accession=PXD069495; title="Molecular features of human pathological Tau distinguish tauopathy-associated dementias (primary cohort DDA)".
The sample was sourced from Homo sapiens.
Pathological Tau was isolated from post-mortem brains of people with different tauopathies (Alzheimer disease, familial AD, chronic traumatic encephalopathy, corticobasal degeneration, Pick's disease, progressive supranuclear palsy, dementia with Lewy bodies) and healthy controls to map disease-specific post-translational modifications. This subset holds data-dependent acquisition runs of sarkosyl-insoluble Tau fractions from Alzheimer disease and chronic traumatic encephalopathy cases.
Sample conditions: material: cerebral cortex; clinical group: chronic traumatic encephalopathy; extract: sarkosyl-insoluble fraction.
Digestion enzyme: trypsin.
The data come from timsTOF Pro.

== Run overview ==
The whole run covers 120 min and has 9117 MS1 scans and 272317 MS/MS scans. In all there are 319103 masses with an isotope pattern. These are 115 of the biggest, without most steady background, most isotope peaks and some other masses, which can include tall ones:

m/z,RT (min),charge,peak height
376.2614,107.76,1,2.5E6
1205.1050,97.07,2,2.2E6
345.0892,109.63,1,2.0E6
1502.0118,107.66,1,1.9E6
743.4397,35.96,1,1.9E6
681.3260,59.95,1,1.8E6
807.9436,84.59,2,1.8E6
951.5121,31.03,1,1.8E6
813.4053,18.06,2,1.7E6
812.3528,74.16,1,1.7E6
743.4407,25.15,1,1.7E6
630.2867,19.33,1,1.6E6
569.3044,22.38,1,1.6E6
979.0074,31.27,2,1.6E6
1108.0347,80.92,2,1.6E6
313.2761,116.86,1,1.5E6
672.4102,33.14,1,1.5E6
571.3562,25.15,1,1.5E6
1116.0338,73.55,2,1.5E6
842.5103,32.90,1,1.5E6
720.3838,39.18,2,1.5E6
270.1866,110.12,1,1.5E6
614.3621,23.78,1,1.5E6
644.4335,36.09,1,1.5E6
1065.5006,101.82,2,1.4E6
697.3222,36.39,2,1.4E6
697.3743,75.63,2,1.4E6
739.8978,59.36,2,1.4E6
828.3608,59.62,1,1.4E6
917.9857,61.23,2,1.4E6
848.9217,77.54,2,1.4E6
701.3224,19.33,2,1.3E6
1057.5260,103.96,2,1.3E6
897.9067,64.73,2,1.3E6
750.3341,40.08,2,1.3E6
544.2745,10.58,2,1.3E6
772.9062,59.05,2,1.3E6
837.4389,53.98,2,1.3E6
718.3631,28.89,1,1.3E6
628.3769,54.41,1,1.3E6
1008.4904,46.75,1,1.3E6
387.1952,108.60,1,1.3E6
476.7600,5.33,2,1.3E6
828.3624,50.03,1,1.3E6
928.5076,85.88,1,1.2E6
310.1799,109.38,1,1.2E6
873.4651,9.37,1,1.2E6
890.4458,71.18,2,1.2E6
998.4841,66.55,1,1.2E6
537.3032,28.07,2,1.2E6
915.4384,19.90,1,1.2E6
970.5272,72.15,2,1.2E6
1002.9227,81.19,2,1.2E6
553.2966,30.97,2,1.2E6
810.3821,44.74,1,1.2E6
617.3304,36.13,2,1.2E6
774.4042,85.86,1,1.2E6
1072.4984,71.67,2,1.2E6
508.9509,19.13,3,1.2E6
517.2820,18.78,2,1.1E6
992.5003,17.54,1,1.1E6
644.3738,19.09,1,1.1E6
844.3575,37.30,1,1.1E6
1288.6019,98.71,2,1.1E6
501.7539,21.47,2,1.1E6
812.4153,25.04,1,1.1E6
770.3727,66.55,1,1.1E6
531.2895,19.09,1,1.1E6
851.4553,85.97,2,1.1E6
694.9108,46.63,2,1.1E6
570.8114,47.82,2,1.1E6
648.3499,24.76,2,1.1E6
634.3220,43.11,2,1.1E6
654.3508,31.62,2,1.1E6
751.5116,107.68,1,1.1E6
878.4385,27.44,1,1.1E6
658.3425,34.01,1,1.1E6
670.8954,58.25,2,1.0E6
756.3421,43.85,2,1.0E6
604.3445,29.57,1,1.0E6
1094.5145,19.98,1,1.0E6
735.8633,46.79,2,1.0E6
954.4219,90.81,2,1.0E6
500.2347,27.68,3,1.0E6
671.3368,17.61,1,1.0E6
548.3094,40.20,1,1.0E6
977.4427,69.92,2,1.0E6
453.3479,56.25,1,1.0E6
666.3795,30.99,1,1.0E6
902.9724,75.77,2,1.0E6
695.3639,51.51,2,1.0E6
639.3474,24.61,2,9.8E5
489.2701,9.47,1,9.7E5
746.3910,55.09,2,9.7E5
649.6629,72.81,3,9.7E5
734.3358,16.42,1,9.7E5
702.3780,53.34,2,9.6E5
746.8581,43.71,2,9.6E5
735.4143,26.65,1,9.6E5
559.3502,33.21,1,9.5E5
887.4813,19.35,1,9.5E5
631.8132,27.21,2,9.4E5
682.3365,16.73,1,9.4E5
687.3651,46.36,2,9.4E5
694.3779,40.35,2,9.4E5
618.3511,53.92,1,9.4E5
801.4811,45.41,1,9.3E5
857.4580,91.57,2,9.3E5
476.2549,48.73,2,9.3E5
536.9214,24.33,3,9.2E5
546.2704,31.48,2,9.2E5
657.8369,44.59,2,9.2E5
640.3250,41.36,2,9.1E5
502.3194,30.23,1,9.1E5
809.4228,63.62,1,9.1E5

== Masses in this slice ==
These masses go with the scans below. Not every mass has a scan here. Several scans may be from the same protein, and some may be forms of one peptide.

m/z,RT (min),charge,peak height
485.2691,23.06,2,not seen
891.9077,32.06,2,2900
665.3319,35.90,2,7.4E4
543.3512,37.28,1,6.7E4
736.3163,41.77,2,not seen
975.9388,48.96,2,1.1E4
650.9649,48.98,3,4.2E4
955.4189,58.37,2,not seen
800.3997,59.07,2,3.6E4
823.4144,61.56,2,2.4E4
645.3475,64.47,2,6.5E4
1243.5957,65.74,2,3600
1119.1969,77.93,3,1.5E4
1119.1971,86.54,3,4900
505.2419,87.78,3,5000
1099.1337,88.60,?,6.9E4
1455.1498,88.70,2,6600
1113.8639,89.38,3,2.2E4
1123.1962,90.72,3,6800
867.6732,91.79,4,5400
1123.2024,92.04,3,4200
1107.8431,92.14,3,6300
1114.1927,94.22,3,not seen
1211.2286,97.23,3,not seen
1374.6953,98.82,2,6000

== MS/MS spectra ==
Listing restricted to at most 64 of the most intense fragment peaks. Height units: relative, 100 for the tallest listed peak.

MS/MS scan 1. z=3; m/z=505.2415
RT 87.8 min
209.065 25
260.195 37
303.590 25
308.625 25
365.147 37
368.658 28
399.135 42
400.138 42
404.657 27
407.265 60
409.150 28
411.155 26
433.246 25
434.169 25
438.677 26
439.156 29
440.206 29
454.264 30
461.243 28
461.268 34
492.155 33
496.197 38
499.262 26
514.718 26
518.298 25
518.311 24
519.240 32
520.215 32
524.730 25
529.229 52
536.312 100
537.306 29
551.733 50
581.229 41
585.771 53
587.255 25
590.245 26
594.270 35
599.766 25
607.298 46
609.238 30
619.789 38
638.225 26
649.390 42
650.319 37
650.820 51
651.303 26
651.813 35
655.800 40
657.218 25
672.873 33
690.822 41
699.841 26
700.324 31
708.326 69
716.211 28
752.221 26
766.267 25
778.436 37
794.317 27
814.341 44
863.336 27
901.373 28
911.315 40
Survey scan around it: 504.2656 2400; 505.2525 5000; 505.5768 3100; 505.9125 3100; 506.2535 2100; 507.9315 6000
Labelled peaks: 260.195 y2; 407.265 y3; 536.312 y4; 649.390 y5; 650.319 y10++; 518.298 y4-H2O; 537.306 b5-H2O; 650.820 y10++ isotope
ID: VDLLNQEIEFLK plus an iron(III) ion in place of three protons (+52.911 Da), site not determined
Conf.: 0.40
Close rivals: something unlisted, probability 0.60
Source protein: Keratin, type II cytoskeletal 2 epidermal (KRT2, P35908) (or a close relative), a common contaminant, if the peptide is right

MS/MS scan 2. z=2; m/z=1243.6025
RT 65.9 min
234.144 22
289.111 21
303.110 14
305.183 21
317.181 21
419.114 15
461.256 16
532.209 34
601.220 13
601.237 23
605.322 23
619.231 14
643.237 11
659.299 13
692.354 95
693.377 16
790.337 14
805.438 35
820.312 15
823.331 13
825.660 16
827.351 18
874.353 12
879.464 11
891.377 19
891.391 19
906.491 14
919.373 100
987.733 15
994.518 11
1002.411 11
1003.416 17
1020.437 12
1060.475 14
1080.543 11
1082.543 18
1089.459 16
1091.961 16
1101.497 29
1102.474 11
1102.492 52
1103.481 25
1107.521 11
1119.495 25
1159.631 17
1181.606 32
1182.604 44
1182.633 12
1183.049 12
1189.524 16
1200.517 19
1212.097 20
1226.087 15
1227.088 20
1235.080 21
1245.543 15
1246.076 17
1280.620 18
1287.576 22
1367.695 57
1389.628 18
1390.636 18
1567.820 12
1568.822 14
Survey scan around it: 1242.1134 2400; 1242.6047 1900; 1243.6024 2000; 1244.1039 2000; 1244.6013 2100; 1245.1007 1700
Labelled peaks: 234.144 y2; 305.183 y3; 605.322 y6; 692.354 y7; 805.438 y8; 906.491 y9; 1080.543 y11; 1181.606 y12; 1367.695 y14; 1567.820 y16; 532.209 b5; 619.231 b6; 820.312 b8; 919.373 b9; 1020.437 b10; 1119.495 b11; 601.237 b6-H2O; 1002.411 b10-H2O; 1003.416 b10-NH3; 1101.497 b11-H2O; 1102.474 b11-NH3; 1189.524 b12-NH3; 1287.576 b13-H2O; 1389.628 b14-NH3; 891.391 a9; 1235.080 p-NH3++; 289.111 internal SSN; 1182.604 y12 isotope; 1390.636 b14-NH3 isotope; 1568.822 y16 isotope
ID: (+27.99)-MSGDLSSNVTVSVTSSTISSNVASK
Conf.: 0.70
Close rivals: MS(+27.99)GDLSSNVTVSVTSSTISSNVASK, probability 0.15; something unlisted, probability 0.15
Too few site-determining ions to place the modification firmly.
Source protein: Keratin, type II cytoskeletal 2 epidermal (KRT2, P35908) (or a close relative), a common contaminant

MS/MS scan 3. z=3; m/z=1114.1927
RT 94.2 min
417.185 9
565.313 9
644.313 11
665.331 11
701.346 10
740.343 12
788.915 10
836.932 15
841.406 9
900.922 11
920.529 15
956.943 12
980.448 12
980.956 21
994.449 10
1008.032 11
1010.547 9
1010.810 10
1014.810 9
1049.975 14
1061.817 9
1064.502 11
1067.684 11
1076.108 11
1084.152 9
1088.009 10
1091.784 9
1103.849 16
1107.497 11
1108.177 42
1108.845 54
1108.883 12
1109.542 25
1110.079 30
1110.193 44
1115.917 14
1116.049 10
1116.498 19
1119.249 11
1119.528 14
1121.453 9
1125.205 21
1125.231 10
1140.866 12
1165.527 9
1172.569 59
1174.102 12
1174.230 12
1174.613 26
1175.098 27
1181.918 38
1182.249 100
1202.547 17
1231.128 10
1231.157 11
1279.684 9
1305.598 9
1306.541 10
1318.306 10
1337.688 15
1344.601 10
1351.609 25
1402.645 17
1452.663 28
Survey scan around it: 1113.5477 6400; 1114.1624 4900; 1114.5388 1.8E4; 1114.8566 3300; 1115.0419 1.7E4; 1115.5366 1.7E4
Labelled peaks: 836.932 y18++; 1008.032 y21++; 1110.079 y23++; 1174.102 y24++; 994.449 b17-NH3++; 1108.177 p-NH3+++; 1174.613 y24++ isotope
ID: EAESC(+71.04)DC(+71.04)LQGFQLTHSLGGGTGSGMGTLLISK via the M+1 peak
Conf.: 0.30
Close rivals: EAESC(+71.04)DC(+71.04)LQ(+0.98)GFQLTHSLGGGTGSGMGTLLISK, probability 0.10; EAESC(+71.04)DC(+71.04)LQ(+0.98)GFQLTHSLGGGTGSGMGTLLLSK, probability 0.10; something unlisted, probability 0.50
Source protein: Tubulin beta-4B chain (TUBB4B, P68371) (or a close relative), if the peptide is right

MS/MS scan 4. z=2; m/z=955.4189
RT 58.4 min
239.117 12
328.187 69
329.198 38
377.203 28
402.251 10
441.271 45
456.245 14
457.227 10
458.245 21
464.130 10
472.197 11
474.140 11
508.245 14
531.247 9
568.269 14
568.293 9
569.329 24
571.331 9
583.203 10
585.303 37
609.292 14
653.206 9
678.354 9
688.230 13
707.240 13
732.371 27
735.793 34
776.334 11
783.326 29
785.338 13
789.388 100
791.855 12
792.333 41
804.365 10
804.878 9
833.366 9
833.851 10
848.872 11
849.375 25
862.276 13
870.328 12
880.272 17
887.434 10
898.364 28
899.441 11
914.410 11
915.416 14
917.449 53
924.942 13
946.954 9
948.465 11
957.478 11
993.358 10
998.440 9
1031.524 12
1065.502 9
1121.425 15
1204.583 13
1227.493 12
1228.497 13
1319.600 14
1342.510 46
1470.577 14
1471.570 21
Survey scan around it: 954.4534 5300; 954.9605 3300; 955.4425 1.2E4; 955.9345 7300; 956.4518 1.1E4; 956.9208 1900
Labelled peaks: 585.303 y5; 732.371 y6; 789.388 y7; 917.449 y8; 1204.583 y10; 1319.600 y11; 880.272 b7; 993.358 b8; 1121.425 b9; 568.269 y5-NH3; 899.441 y8-H2O; 688.230 b6-H2O; 862.276 b7-H2O; 464.130 internal C(+71.04)DC(+71.04)
ID: EAESC(+71.04)DC(+71.04)LQGFQLTHS
Conf.: 0.90
Source protein: Tubulin beta-4B chain (TUBB4B, P68371) (or a close relative)

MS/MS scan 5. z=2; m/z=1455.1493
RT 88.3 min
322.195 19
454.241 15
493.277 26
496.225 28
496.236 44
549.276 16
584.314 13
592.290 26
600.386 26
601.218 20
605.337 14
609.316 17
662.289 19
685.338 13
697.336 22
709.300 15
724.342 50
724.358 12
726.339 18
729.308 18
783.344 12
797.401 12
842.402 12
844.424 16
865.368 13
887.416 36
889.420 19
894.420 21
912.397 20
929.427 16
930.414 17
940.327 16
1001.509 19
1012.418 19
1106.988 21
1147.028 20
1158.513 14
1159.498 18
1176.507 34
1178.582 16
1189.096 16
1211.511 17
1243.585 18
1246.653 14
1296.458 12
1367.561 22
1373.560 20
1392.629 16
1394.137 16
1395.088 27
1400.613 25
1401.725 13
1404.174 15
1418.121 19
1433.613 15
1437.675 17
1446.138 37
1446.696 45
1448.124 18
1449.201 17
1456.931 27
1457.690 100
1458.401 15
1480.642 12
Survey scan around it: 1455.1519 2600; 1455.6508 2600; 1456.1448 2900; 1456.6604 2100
Labelled peaks: 496.236 y3; 609.316 y4; 724.342 y5; 887.416 y6; 584.314 b5; 685.338 b6; 929.427 b8; 1367.561 b11; 1480.642 b12; 592.290 y4-NH3; 1211.511 y19-H2O++; 783.344 b7-NH3; 912.397 b8-NH3; 1176.507 b10-NH3; 1446.138 p-H2O++
ID: QLVENTDETYC(+71.04)IDNEALYDIC(+71.04)FR
Conf.: 0.75
Close rivals: something unlisted, probability 0.25
Source protein: Tubulin beta-4B chain (TUBB4B, P68371) (or a close relative), if the peptide is right

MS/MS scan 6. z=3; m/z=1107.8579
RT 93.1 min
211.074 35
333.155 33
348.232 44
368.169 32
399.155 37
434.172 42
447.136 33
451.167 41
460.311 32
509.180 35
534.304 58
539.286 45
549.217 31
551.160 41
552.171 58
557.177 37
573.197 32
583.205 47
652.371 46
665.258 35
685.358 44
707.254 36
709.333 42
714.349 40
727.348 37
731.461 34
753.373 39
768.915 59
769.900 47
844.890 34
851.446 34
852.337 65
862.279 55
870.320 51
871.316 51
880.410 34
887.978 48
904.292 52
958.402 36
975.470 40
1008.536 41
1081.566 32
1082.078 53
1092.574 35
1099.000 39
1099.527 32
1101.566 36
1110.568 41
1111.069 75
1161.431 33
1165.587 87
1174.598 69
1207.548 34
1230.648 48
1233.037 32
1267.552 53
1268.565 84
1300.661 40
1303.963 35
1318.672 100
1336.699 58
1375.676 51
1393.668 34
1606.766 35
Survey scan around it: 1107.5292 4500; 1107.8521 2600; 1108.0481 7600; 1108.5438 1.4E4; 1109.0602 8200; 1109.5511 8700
Labelled peaks: 460.311 y4; 731.461 y7; 1081.566 y22++; 1230.648 y25++; 399.155 b4; 573.197 b5; 862.279 b7; 1318.672 y15-NH3; 1101.566 y23-NH3++; 1165.587 y24-NH3++
ID: (-18.01)-EAESC(+71.04)DC(+71.04)LQGFQLTHSLGGGTGSGMGTLLISK
Conf.: 0.20
Close rivals: (-18.01)-EAESC(+71.04)DC(+71.04)LQGFQLTHSLGGGTGSGMGTLLLSK, probability 0.20; something unlisted, probability 0.60
Leucine and isoleucine cannot be told apart here.
Source protein: Tubulin beta-4B chain (TUBB4B, P68371) (or a close relative), if the peptide is right

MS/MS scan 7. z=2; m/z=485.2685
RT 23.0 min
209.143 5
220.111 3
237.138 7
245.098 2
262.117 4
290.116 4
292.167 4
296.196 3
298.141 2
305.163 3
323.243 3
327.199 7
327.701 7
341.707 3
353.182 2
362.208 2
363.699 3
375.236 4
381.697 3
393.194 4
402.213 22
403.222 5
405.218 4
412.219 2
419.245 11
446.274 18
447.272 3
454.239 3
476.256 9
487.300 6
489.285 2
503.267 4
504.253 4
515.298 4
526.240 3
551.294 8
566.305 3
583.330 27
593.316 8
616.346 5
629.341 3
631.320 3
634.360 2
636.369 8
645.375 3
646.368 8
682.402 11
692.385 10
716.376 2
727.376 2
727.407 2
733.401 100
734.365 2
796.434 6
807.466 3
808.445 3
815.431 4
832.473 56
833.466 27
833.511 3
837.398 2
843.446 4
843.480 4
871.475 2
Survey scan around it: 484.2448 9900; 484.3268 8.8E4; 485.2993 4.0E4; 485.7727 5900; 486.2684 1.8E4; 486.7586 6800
Labelled peaks: 419.245 y3; 646.368 y5; 733.401 y6; 832.473 y7; 237.138 b2; 551.294 b5; 305.163 y2-NH3; 402.213 y3-NH3; 515.298 y4-NH3; 629.341 y5-NH3; 716.376 y6-NH3; 815.431 y7-NH3; 631.320 b6-NH3; 209.143 a2; 476.256 p-H2O++; 412.219 internal SNIP
ID: HVSNIPFR
Conf.: 0.95
Source protein: RNA binding protein fox-1 homolog 1 (RBFOX1, Q9NWB1) (or a close relative)

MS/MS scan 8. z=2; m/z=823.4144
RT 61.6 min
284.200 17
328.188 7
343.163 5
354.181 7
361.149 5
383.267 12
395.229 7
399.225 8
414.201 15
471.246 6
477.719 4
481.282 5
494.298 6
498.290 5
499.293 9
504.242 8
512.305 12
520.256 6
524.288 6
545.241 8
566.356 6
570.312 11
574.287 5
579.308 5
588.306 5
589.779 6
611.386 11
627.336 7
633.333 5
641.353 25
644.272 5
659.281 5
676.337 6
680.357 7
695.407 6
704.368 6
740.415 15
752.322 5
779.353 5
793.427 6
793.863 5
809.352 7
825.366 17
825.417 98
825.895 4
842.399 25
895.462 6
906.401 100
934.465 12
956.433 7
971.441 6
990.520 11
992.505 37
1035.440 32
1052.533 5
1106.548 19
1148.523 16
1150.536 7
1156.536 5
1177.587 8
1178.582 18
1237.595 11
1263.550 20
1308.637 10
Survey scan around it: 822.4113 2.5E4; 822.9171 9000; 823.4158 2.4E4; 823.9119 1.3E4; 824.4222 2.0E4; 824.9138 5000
Labelled peaks: 504.242 y4; 752.322 y6; 809.352 y7; 906.401 y8; 1035.440 y9; 1148.523 y10; 1263.550 y11; 284.200 b3; 383.267 b4; 498.290 b5; 611.386 b6; 740.415 b7; 842.399 y8-CH4SO; 971.441 y9-CH4SO; 1308.637 b13-CH4SO; 328.188 internal LVD
ID: AVLVDLEPGTM(+15.99)DS(+27.99)VR
Conf.: 0.80
Close rivals: something unlisted, probability 0.20
Source protein: Tubulin beta-4B chain (TUBB4B, P68371) (or a close relative), if the peptide is right

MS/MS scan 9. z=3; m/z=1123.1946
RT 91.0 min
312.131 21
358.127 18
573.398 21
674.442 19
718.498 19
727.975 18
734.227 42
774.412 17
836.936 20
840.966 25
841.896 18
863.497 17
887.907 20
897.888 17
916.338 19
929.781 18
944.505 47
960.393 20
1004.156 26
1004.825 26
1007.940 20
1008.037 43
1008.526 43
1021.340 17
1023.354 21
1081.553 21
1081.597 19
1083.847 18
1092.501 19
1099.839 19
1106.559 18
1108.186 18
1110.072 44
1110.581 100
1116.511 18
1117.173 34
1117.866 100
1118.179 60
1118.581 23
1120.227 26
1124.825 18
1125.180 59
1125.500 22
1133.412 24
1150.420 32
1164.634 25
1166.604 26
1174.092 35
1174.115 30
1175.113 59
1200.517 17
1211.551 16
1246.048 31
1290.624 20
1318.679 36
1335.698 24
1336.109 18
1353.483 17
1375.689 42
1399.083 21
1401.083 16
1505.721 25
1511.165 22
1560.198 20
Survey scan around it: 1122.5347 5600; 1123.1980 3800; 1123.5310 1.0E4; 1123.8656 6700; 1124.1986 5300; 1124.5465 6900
Labelled peaks: 573.398 y5; 674.442 y6; 1164.634 y12; 1335.698 y15; 836.936 y18++; 1008.037 y21++; 1081.553 y22++; 1110.072 y23++; 1174.115 y24++; 1505.721 y29++; 1004.156 y29+++; 358.127 b3; 734.227 b6; 1021.340 b8; 1353.483 b11; 960.393 b16++; 1511.165 b29++; 1318.679 y15-NH3; 1007.940 b17-H2O++; 1117.173 p-H2O+++; 1110.581 y23++ isotope
ID: (+27.99)-EAESC(+71.04)DC(+71.04)LQGFQLTHSLGGGTGSGMGTLLISK
Conf.: 0.20
Close rivals: (+27.99)-EAESC(+71.04)DC(+71.04)LQGFQLTHSLGGGTGSGMGTLLLSK, probability 0.20; something unlisted, probability 0.60
Leucine and isoleucine cannot be told apart here.
Source protein: Tubulin beta-4B chain (TUBB4B, P68371) (or a close relative), if the peptide is right

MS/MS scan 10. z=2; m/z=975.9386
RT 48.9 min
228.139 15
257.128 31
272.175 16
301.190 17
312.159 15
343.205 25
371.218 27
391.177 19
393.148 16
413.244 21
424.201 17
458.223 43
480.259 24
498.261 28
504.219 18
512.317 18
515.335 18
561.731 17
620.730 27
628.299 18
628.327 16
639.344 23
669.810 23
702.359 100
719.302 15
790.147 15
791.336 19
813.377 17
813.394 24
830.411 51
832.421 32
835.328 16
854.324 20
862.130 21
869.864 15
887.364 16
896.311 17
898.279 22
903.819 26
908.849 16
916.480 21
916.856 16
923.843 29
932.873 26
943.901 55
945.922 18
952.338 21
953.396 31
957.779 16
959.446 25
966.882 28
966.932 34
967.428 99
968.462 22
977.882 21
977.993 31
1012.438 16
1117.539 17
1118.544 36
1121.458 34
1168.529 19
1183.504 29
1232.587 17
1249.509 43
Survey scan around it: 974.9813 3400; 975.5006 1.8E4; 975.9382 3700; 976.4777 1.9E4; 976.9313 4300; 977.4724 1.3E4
Labelled peaks: 257.128 y2; 498.261 y4; 702.359 y6; 830.411 y7; 1117.539 y9; 1232.587 y10; 458.223 b4; 719.302 b6; 1121.458 b9; 1249.509 b10; 791.336 b13++; 480.259 y4-H2O; 628.299 y5-NH3; 813.394 y7-NH3; 312.159 b3-NH3; 301.190 a3; 966.932 p-H2O++; 967.428 p-NH3++
ID: KEAESC(+71.04)DC(+71.04)LQGFQLTH
Conf.: 0.99
Source protein: Tubulin beta-4B chain (TUBB4B, P68371) (or a close relative)

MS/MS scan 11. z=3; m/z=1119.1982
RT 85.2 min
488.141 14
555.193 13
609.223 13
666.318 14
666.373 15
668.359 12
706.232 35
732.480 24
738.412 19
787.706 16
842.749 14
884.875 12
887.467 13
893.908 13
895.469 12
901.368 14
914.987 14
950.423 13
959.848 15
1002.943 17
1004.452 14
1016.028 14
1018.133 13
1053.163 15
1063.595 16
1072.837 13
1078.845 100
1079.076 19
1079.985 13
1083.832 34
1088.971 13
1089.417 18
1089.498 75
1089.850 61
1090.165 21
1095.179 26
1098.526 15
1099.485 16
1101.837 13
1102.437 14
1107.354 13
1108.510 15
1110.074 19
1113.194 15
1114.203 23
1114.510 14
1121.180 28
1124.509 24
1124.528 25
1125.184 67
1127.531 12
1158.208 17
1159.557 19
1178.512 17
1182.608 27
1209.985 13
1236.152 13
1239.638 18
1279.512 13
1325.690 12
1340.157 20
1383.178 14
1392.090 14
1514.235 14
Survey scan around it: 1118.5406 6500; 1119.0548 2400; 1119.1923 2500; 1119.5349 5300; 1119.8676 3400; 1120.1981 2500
Labelled peaks: no ion series assigned
ID: none found

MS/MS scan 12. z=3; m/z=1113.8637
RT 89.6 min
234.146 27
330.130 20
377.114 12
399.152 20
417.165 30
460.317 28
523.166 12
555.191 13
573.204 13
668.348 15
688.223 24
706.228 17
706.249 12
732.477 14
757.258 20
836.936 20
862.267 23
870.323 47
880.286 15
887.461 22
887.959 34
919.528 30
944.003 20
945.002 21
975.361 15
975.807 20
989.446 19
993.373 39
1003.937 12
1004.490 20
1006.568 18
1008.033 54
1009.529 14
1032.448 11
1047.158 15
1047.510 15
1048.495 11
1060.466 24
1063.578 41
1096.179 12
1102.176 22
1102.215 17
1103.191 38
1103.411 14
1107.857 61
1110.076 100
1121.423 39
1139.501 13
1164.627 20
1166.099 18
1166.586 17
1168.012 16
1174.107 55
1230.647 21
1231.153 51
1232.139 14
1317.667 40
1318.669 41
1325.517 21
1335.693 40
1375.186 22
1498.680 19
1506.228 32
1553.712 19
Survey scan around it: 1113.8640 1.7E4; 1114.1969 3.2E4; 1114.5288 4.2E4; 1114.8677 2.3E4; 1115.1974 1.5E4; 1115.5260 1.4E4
Compared with scan 4, the neutral mass is about 1429.75 Da heavier. The peaks in common include that scan's b7, b8 and b9.
Labelled peaks: 234.146 y2; 460.317 y4; 919.528 y9; 1006.568 y10; 1063.578 y11; 1164.627 y12; 1335.693 y15; 668.348 y15++; 836.936 y18++; 887.461 y19++; 944.003 y20++; 1008.033 y21++; 1110.076 y23++; 1174.107 y24++; 1230.647 y25++; 1317.667 y26++; 1375.186 y27++; 330.130 b3; 417.165 b4; 706.228 b6; 880.286 b7; 993.373 b8; 1121.423 b9; 1325.517 b11; 1553.712 b30++; 1318.669 y15-NH3; 399.152 b4-H2O; 573.204 b5-H2O; 688.223 b6-H2O; 862.267 b7-H2O; 975.361 b8-H2O; 1103.411 b9-H2O; 1107.857 p-H2O+++; 377.114 internal SC(+71.04)D; 887.959 y19++ isotope; 1231.153 y25++ isotope
ID: EAESC(+71.04)DC(+71.04)LQGFQLTHSLGGGTGSGMGTLLISK
Conf.: 0.65
Close rivals: EAESC(+71.04)DC(+71.04)LQGFQLTHSLGGGTGSGMGTLLLSK, probability 0.30
Leucine and isoleucine cannot be told apart here.
Source protein: Tubulin beta-4B chain (TUBB4B, P68371) (or a close relative)

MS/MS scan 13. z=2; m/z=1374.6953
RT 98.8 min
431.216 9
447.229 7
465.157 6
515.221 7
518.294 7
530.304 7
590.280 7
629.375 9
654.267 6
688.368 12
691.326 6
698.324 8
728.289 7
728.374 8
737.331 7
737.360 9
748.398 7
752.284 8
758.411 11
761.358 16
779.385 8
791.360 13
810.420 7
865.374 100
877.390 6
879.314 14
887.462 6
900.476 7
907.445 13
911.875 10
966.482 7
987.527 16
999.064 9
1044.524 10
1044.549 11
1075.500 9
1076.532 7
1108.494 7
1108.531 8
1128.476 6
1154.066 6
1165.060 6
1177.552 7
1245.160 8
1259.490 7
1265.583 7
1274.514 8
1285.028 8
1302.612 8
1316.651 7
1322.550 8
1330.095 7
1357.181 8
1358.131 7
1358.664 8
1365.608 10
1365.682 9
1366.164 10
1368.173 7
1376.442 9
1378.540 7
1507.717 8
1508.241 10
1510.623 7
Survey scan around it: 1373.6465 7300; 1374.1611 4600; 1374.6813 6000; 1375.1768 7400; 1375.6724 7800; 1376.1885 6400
Labelled peaks: 530.304 y4; 629.375 y5; 758.411 y6; 987.527 y8; 1044.549 y9; 999.064 y19++; 752.284 b6; 865.374 b7; 1075.500 b9; 1365.682 p-H2O++; 1366.164 p-NH3++
ID: C(+71.04)LADDYIPISAALSSLGTQEVNQLR
Conf.: 0.90
Source protein: Sorting nexin-32 (SNX32, Q86XE0)

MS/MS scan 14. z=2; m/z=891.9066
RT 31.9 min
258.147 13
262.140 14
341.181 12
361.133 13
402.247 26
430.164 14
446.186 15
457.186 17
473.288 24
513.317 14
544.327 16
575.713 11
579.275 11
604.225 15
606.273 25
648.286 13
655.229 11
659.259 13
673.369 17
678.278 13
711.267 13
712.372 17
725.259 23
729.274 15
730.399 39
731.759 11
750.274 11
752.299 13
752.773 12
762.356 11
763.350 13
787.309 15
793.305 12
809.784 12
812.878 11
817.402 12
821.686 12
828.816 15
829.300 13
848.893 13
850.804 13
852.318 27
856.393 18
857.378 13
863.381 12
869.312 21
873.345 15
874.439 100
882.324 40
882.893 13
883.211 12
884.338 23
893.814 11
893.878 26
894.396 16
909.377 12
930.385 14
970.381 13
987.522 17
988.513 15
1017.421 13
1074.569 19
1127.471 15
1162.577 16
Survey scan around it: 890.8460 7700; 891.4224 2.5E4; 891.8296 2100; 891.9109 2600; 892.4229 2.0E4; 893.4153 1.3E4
Labelled peaks: 402.247 y4; 473.288 y5; 544.327 y6; 673.369 y7; 817.402 y9; 874.439 y10; 987.522 y11; 1074.569 y12; 812.878 y18++; 856.393 y19++; 361.133 b4; 909.377 b10; 712.372 y8-H2O; 430.164 b5-H2O; 604.225 b7-H2O; 882.893 p-H2O++; 258.147 internal SLG
ID: ASDSSSSSSLGSGEAAGLGR
Conf.: 0.99
Source protein: Leucine-rich repeat and fibronectin type-III domain-containing protein 2 (LRFN2, Q9ULH4)

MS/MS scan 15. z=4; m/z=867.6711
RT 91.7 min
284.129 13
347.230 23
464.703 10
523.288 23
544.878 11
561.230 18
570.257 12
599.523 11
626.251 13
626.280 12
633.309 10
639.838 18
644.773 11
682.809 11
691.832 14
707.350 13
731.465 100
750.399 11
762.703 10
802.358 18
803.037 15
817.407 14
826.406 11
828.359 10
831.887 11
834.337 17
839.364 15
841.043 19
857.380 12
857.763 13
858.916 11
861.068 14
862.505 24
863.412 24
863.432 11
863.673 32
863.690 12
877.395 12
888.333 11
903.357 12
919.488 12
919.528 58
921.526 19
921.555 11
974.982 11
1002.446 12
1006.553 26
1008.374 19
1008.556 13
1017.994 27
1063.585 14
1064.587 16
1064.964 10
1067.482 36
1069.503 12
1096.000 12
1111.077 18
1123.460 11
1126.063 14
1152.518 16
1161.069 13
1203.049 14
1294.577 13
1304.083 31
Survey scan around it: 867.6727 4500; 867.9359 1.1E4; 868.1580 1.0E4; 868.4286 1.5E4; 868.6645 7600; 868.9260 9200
Labelled peaks: 347.230 y3; 731.465 y7; 862.505 y8; 919.528 y9; 1006.553 y10; 1063.585 y11; 639.838 y14++; 834.337 b7; 1008.374 b8; 561.230 b9++; 1152.518 b21++; 1203.049 b22++; 802.358 b22+++; 523.288 y11-H2O++; 644.773 b11-H2O++; 839.364 b14-NH3++; 1294.577 b25-H2O++; 863.412 p-NH3++++; 1064.587 y11 isotope
ID: KEAESC(+71.04)DC(+71.04)LQGFQLTHSLGGGTGSGMGTLLISK
Conf.: 0.60
Close rivals: KEAESC(+71.04)DC(+71.04)LQGFQLTHSLGGGTGSGMGTLLLSK, probability 0.30
Leucine and isoleucine cannot be told apart here.
Source protein: Tubulin beta-4B chain (TUBB4B, P68371) (or a close relative)

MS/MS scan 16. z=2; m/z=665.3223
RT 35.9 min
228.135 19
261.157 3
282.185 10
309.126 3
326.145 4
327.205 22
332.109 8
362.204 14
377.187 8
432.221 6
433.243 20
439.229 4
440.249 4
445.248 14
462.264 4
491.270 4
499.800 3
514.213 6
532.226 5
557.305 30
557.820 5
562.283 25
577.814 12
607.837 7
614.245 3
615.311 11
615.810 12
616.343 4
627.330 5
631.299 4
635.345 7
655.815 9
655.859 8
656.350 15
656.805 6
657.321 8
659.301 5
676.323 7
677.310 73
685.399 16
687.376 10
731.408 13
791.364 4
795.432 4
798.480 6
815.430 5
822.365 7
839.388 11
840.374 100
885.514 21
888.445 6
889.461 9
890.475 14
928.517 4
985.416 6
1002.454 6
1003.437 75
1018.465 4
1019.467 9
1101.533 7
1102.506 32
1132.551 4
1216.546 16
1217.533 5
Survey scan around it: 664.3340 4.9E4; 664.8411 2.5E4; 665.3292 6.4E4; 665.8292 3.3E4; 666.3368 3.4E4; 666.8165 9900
Labelled peaks: 261.157 y3; 362.204 y4; 433.243 y5; 562.283 y6; 677.310 y7; 840.374 y8; 1003.437 y9; 1102.506 y10; 1216.546 y11; 228.135 b2; 327.205 b3; 659.301 y7-H2O; 822.365 y8-H2O; 656.805 p-NH3++
ID: INVYYN(+0.98)EATGGK
Conf.: 0.99
Source protein: Tubulin beta-4B chain (TUBB4B, P68371)

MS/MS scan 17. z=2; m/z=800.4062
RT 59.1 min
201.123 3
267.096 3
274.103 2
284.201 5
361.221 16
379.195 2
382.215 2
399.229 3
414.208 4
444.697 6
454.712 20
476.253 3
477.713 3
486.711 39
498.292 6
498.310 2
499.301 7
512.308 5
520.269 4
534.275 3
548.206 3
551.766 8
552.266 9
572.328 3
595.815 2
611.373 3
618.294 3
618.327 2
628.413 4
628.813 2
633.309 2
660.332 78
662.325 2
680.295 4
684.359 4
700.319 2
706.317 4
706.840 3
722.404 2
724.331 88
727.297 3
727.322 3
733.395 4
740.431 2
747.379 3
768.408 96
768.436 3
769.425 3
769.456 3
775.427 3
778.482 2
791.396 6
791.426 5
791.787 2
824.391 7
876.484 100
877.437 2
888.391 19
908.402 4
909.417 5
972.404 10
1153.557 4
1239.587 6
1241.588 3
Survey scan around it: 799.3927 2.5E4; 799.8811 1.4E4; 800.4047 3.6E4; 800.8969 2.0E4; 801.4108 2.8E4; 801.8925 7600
Labelled peaks: 361.221 y3; 476.253 y4; 706.317 y6; 551.766 y10++; 284.201 b3; 498.292 b5; 611.373 b6; 740.431 b7; 1239.587 b12; 972.404 y9-NH3; 486.711 y9-NH3++; 1153.557 y11-CH4SO; 706.840 y13-NH3++; 722.404 b7-H2O; 876.484 b9-H2O; 768.408 p-CH4SO++; 791.396 p-H2O++; 552.266 y10++ isotope
ID: AVLVDLEPGT(-18.01)M(+15.99)DSVR
Conf.: 0.65
Close rivals: AVLVDLEPGTM(+15.99)D(-18.01)SVR, probability 0.05; something unlisted, probability 0.30
Too few site-determining ions to place the modification firmly.
Source protein: Tubulin beta-4B chain (TUBB4B, P68371) (or a close relative), if the peptide is right

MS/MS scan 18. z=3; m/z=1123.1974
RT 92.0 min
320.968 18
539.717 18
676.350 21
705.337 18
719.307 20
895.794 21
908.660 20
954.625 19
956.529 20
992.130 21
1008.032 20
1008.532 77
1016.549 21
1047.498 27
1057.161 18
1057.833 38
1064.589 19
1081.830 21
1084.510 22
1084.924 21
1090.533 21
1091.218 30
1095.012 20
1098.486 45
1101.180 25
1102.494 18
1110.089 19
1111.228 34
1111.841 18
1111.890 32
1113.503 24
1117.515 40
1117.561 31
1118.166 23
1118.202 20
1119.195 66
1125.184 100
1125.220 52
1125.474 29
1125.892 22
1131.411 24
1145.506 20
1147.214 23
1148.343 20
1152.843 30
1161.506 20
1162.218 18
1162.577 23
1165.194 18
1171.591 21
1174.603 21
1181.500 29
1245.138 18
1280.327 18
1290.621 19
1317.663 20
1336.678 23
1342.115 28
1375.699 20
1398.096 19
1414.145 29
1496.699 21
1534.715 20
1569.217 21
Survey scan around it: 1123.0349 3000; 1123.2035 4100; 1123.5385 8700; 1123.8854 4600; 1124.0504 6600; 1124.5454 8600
Labelled peaks: 1016.549 y10-H2O; 1174.603 y12-H2O; 1117.515 p-NH3+++
ID: EAESC(+71.04)DC(+71.04)LQGFQLTHSLGGGTGSGMGTLLISK(+27.99)
Conf.: 0.10
Close rivals: (+27.99)-EAESC(+71.04)DC(+71.04)LQGFQLTHSLGGGTGSGMGTLLISK, probability 0.10; (+27.99)-EAESC(+71.04)DC(+71.04)LQGFQLTHSLGGGTGSGMGTLLLSK, probability 0.10; something unlisted, probability 0.70
Source protein: Tubulin beta-4B chain (TUBB4B, P68371) (or a close relative), if the peptide is right

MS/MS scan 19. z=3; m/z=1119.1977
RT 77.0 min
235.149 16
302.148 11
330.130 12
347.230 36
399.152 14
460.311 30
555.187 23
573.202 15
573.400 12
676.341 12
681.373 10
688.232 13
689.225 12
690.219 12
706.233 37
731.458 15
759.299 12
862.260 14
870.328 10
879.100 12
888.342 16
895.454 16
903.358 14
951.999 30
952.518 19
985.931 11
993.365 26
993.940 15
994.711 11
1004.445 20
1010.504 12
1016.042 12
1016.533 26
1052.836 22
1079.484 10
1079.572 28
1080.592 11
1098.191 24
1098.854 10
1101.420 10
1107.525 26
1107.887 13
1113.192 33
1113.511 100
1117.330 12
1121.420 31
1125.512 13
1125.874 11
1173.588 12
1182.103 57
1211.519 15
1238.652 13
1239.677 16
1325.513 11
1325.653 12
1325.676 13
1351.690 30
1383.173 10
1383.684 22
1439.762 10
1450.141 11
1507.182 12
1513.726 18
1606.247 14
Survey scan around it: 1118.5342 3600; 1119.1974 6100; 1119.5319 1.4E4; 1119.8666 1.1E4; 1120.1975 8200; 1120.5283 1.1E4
Labelled peaks: 347.230 y3; 460.311 y4; 573.400 y5; 731.458 y7; 1079.572 y11; 1351.690 y15; 676.341 y15++; 895.454 y19++; 951.999 y20++; 1016.042 y21++; 1182.103 y24++; 1238.652 y25++; 1325.676 y26++; 1383.173 y27++; 1513.726 y29++; 330.130 b3; 706.233 b6; 993.365 b8; 1121.420 b9; 1325.513 b11; 1173.588 y24-NH3++; 399.152 b4-H2O; 573.202 b5-H2O; 688.232 b6-H2O; 862.260 b7-H2O; 993.940 b17-H2O++; 1079.484 b20-H2O++; 1113.192 p-H2O+++; 1113.511 p-NH3+++; 1383.684 y27++ isotope
ID: EAESC(+71.04)DC(+71.04)LQGFQLTHSLGGGTGSGM(+15.99)GTLLISK
Conf.: 0.60
Close rivals: EAESC(+71.04)DC(+71.04)LQGFQLTHSLGGGTGSGM(+15.99)GTLLLSK, probability 0.30
Leucine and isoleucine cannot be told apart here.
Source protein: Tubulin beta-4B chain (TUBB4B, P68371) (or a close relative)

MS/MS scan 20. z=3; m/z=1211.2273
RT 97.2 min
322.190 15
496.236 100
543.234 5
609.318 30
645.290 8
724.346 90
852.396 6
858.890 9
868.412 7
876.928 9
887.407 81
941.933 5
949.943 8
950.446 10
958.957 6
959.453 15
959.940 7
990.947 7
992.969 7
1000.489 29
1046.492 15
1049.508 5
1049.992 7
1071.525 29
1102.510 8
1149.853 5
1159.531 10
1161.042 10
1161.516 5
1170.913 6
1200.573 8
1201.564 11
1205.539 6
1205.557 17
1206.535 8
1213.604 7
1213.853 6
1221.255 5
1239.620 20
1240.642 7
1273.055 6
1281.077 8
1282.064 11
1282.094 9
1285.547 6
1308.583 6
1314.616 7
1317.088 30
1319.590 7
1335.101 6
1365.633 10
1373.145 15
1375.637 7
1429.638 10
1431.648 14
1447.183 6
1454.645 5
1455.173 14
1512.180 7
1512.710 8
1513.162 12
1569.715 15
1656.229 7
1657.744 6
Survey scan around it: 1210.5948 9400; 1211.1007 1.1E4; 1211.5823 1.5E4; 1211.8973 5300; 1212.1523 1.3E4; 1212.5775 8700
Labelled peaks: 322.190 y2; 496.236 y3; 609.318 y4; 724.346 y5; 887.407 y6; 1000.489 y7; 1071.525 y8; 1200.573 y9; 1314.616 y10; 1429.638 y11; 858.890 y13++; 990.947 y15++; 1455.173 y23++; 876.928 b16++; 1159.531 b20++; 1281.077 b22++; 1373.145 b24++; 1454.645 b25++; 1512.180 b26++; 868.412 b16-NH3++; 949.943 b17-NH3++; 1205.557 p-NH3+++; 950.446 b17-NH3++ isotope
ID: NATLSVHQLVENTDETYC(+71.04)IDNEALYDIC(+71.04)FR
Conf.: 0.90
Source protein: Tubulin beta-4B chain (TUBB4B, P68371) (or a close relative)

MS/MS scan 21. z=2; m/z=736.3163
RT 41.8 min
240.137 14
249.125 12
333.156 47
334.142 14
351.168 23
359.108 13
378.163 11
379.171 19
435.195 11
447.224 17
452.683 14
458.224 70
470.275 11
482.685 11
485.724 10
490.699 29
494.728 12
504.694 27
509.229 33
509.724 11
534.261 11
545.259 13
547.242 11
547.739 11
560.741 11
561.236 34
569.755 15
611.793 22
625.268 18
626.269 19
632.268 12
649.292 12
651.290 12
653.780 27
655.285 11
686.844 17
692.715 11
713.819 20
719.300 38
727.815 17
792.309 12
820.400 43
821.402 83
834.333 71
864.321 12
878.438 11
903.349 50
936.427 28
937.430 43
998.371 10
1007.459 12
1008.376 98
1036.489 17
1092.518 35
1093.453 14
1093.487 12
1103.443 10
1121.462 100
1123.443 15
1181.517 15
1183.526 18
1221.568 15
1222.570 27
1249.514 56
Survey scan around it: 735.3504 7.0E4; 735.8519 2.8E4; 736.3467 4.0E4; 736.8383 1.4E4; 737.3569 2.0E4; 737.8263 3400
Against scan 10, the neutral mass is about 479.24 Da lighter. Recurring here: scan 10's b4, b6, b9 and b10. Shifted by that mass: that scan's y7 to 351.168 (y3 here).
Labelled peaks: 351.168 y3; 458.224 b4; 545.259 b5; 719.300 b6; 834.333 b7; 1008.376 b8; 504.694 b8++; 1121.462 b9; 561.236 b9++; 1249.514 b10; 625.268 b10++; 653.780 b11++; 333.156 y3-H2O; 334.142 y3-NH3; 447.224 y4-NH3; 240.137 b2-H2O; 1103.443 b9-H2O
ID: KEAESC(+71.04)DC(+71.04)LQGF
Conf.: 0.99
Source protein: Tubulin beta-4B chain (TUBB4B, P68371) (or a close relative)

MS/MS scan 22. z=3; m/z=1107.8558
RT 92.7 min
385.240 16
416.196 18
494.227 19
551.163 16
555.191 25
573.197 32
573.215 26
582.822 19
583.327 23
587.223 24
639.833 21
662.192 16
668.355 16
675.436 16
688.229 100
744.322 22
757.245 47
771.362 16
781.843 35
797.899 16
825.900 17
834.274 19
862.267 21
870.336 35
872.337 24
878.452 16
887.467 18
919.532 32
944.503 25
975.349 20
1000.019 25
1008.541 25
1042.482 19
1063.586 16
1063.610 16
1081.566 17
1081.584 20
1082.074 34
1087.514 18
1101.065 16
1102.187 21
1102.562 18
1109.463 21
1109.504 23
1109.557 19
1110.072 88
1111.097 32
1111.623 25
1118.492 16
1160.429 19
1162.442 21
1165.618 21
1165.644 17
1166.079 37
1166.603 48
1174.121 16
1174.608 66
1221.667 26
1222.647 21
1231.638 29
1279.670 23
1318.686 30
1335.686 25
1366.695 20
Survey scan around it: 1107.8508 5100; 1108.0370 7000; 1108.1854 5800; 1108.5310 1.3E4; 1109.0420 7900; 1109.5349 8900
Labelled peaks: 919.532 y9; 1063.586 y11; 582.822 y12++; 1221.667 y13; 639.833 y14++; 1335.686 y15; 668.355 y15++; 887.467 y19++; 1081.566 y22++; 1110.072 y23++; 1174.121 y24++; 573.197 b5; 688.229 b6; 862.267 b7; 975.349 b8; 1160.429 b10; 1318.686 y15-NH3; 878.452 y19-H2O++; 1101.065 y23-H2O++; 1366.695 y27-NH3++; 555.191 b5-H2O; 834.274 a7; 1102.187 p-NH3+++; 416.196 internal C(+71.04)LQ; 583.327 y12++ isotope; 1082.074 y22++ isotope
ID: EAES(-18.01)C(+71.04)DC(+71.04)LQGFQLTHSLGGGTGSGMGTLLISK
Conf.: 0.10
Close rivals: E(-18.01)AESC(+71.04)DC(+71.04)LQGFQLTHSLGGGTGSGMGTLLISK, probability 0.05; E(-18.01)AESC(+71.04)DC(+71.04)LQGFQLTHSLGGGTGSGMGTLLLSK, probability 0.05; EAE(-18.01)SC(+71.04)DC(+71.04)LQGFQLTHSLGGGTGSGMGTLLISK, probability 0.05; something unlisted, probability 0.75
Source protein: Tubulin beta-4B chain (TUBB4B, P68371) (or a close relative), if the peptide is right

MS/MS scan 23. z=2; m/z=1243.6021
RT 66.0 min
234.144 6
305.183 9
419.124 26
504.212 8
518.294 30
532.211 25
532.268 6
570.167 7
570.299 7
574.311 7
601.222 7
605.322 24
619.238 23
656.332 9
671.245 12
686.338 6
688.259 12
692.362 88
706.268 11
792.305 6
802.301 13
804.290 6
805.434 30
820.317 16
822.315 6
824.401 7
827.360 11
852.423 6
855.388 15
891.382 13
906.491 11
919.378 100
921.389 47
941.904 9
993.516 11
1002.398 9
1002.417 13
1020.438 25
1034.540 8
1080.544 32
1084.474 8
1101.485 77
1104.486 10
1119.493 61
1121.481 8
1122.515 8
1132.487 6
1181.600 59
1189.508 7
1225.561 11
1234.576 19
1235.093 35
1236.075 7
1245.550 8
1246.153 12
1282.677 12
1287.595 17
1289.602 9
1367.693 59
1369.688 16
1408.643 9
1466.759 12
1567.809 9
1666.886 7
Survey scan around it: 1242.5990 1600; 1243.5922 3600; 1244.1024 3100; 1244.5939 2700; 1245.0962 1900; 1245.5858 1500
Labelled peaks: 234.144 y2; 305.183 y3; 518.294 y5; 605.322 y6; 692.362 y7; 805.434 y8; 906.491 y9; 993.516 y10; 1080.544 y11; 1181.600 y12; 1367.693 y14; 1466.759 y15; 1567.809 y16; 1666.886 y17; 1034.540 y21++; 419.124 b4; 532.211 b5; 619.238 b6; 706.268 b7; 820.317 b8; 919.378 b9; 1020.438 b10; 1119.493 b11; 601.222 b6-H2O; 688.259 b7-H2O; 802.301 b8-H2O; 1002.417 b10-H2O; 1101.485 b11-H2O; 1189.508 b12-NH3; 1287.595 b13-H2O; 504.212 a5; 891.382 a9; 1234.576 p-H2O++; 1235.093 p-NH3++
ID: (+27.99)-MSGDLSSNVTVSVTSSTISSNVASK
Conf.: 0.85
Close rivals: something unlisted, probability 0.15
Source protein: Keratin, type II cytoskeletal 2 epidermal (KRT2, P35908) (or a close relative), a common contaminant

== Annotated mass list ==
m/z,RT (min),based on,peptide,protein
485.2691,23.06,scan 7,HVSNIPFR,RBFOX1 (or a close relative)
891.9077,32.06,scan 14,ASDSSSSSSLGSGEAAGLGR,LRFN2
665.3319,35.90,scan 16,INVYYN(+0.98)EATGGK,TUBB4B
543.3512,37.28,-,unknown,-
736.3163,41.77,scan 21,KEAESC(+71.04)DC(+71.04)LQGF,TUBB4B (or a close relative)
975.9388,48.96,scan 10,KEAESC(+71.04)DC(+71.04)LQGFQLTH,TUBB4B (or a close relative)
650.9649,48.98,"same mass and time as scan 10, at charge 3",KEAESC(+71.04)DC(+71.04)LQGFQLTH,TUBB4B (or a close relative)
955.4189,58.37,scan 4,EAESC(+71.04)DC(+71.04)LQGFQLTHS,TUBB4B (or a close relative)
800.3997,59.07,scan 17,AVLVDLEPGT(-18.01)M(+15.99)DSVR (uncertain),"TUBB4B (or a close relative), if the peptide is right"
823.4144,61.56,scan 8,AVLVDLEPGTM(+15.99)DS(+27.99)VR (uncertain),"TUBB4B (or a close relative), if the peptide is right"
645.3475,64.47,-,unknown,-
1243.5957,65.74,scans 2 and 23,(+27.99)-MSGDLSSNVTVSVTSSTISSNVASK,"KRT2 (or a close relative), a contaminant"
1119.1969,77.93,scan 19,EAESC(+71.04)DC(+71.04)LQGFQLTHSLGGGTGSGM(+15.99)GTLLISK (I or L uncertain),TUBB4B (or a close relative)
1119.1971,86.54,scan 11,unknown,-
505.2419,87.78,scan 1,VDLLNQEIEFLK with an iron(III) ion in place of three protons (+52.911 Da) (unlocalised) (only a guess),"KRT2 (or a close relative), a contaminant, if the peptide is right"
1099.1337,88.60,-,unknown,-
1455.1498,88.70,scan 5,QLVENTDETYC(+71.04)IDNEALYDIC(+71.04)FR (uncertain),"TUBB4B (or a close relative), if the peptide is right"
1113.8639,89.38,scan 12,EAESC(+71.04)DC(+71.04)LQGFQLTHSLGGGTGSGMGTLLISK (I or L uncertain),TUBB4B (or a close relative)
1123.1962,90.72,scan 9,(+27.99)-EAESC(+71.04)DC(+71.04)LQGFQLTHSLGGGTGSGMGTLLISK (only a guess),"TUBB4B (or a close relative), if the peptide is right"
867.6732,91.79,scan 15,KEAESC(+71.04)DC(+71.04)LQGFQLTHSLGGGTGSGMGTLLISK (I or L uncertain),TUBB4B (or a close relative)
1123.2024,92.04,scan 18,EAESC(+71.04)DC(+71.04)LQGFQLTHSLGGGTGSGMGTLLISK(+27.99) (only a guess),"TUBB4B (or a close relative), if the peptide is right"
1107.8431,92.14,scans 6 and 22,(-18.01)-EAESC(+71.04)DC(+71.04)LQGFQLTHSLGGGTGSGMGTLLISK (only a guess),"TUBB4B (or a close relative), if the peptide is right"
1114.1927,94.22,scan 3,EAESC(+71.04)DC(+71.04)LQGFQLTHSLGGGTGSGMGTLLISK via the M+1 peak (only a guess),"TUBB4B (or a close relative), if the peptide is right"
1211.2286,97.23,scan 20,NATLSVHQLVENTDETYC(+71.04)IDNEALYDIC(+71.04)FR,TUBB4B (or a close relative)
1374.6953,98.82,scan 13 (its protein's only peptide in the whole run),C(+71.04)LADDYIPISAALSSLGTQEVNQLR,SNX32 (rests on one peptide)

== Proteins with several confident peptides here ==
- Scans 4, 10, 12, 15, 16, 19, 20 and 21: 7 peptides of Tubulin beta-4B chain (TUBB4B, P68371). These scans cover residues 47-58, 122-154 and 184-213 of its 445 residues. 6 of the peptides could also come from a close relative. Scans 3, 5, 6, 8, 9, 17, 18 and 22 may belong here too.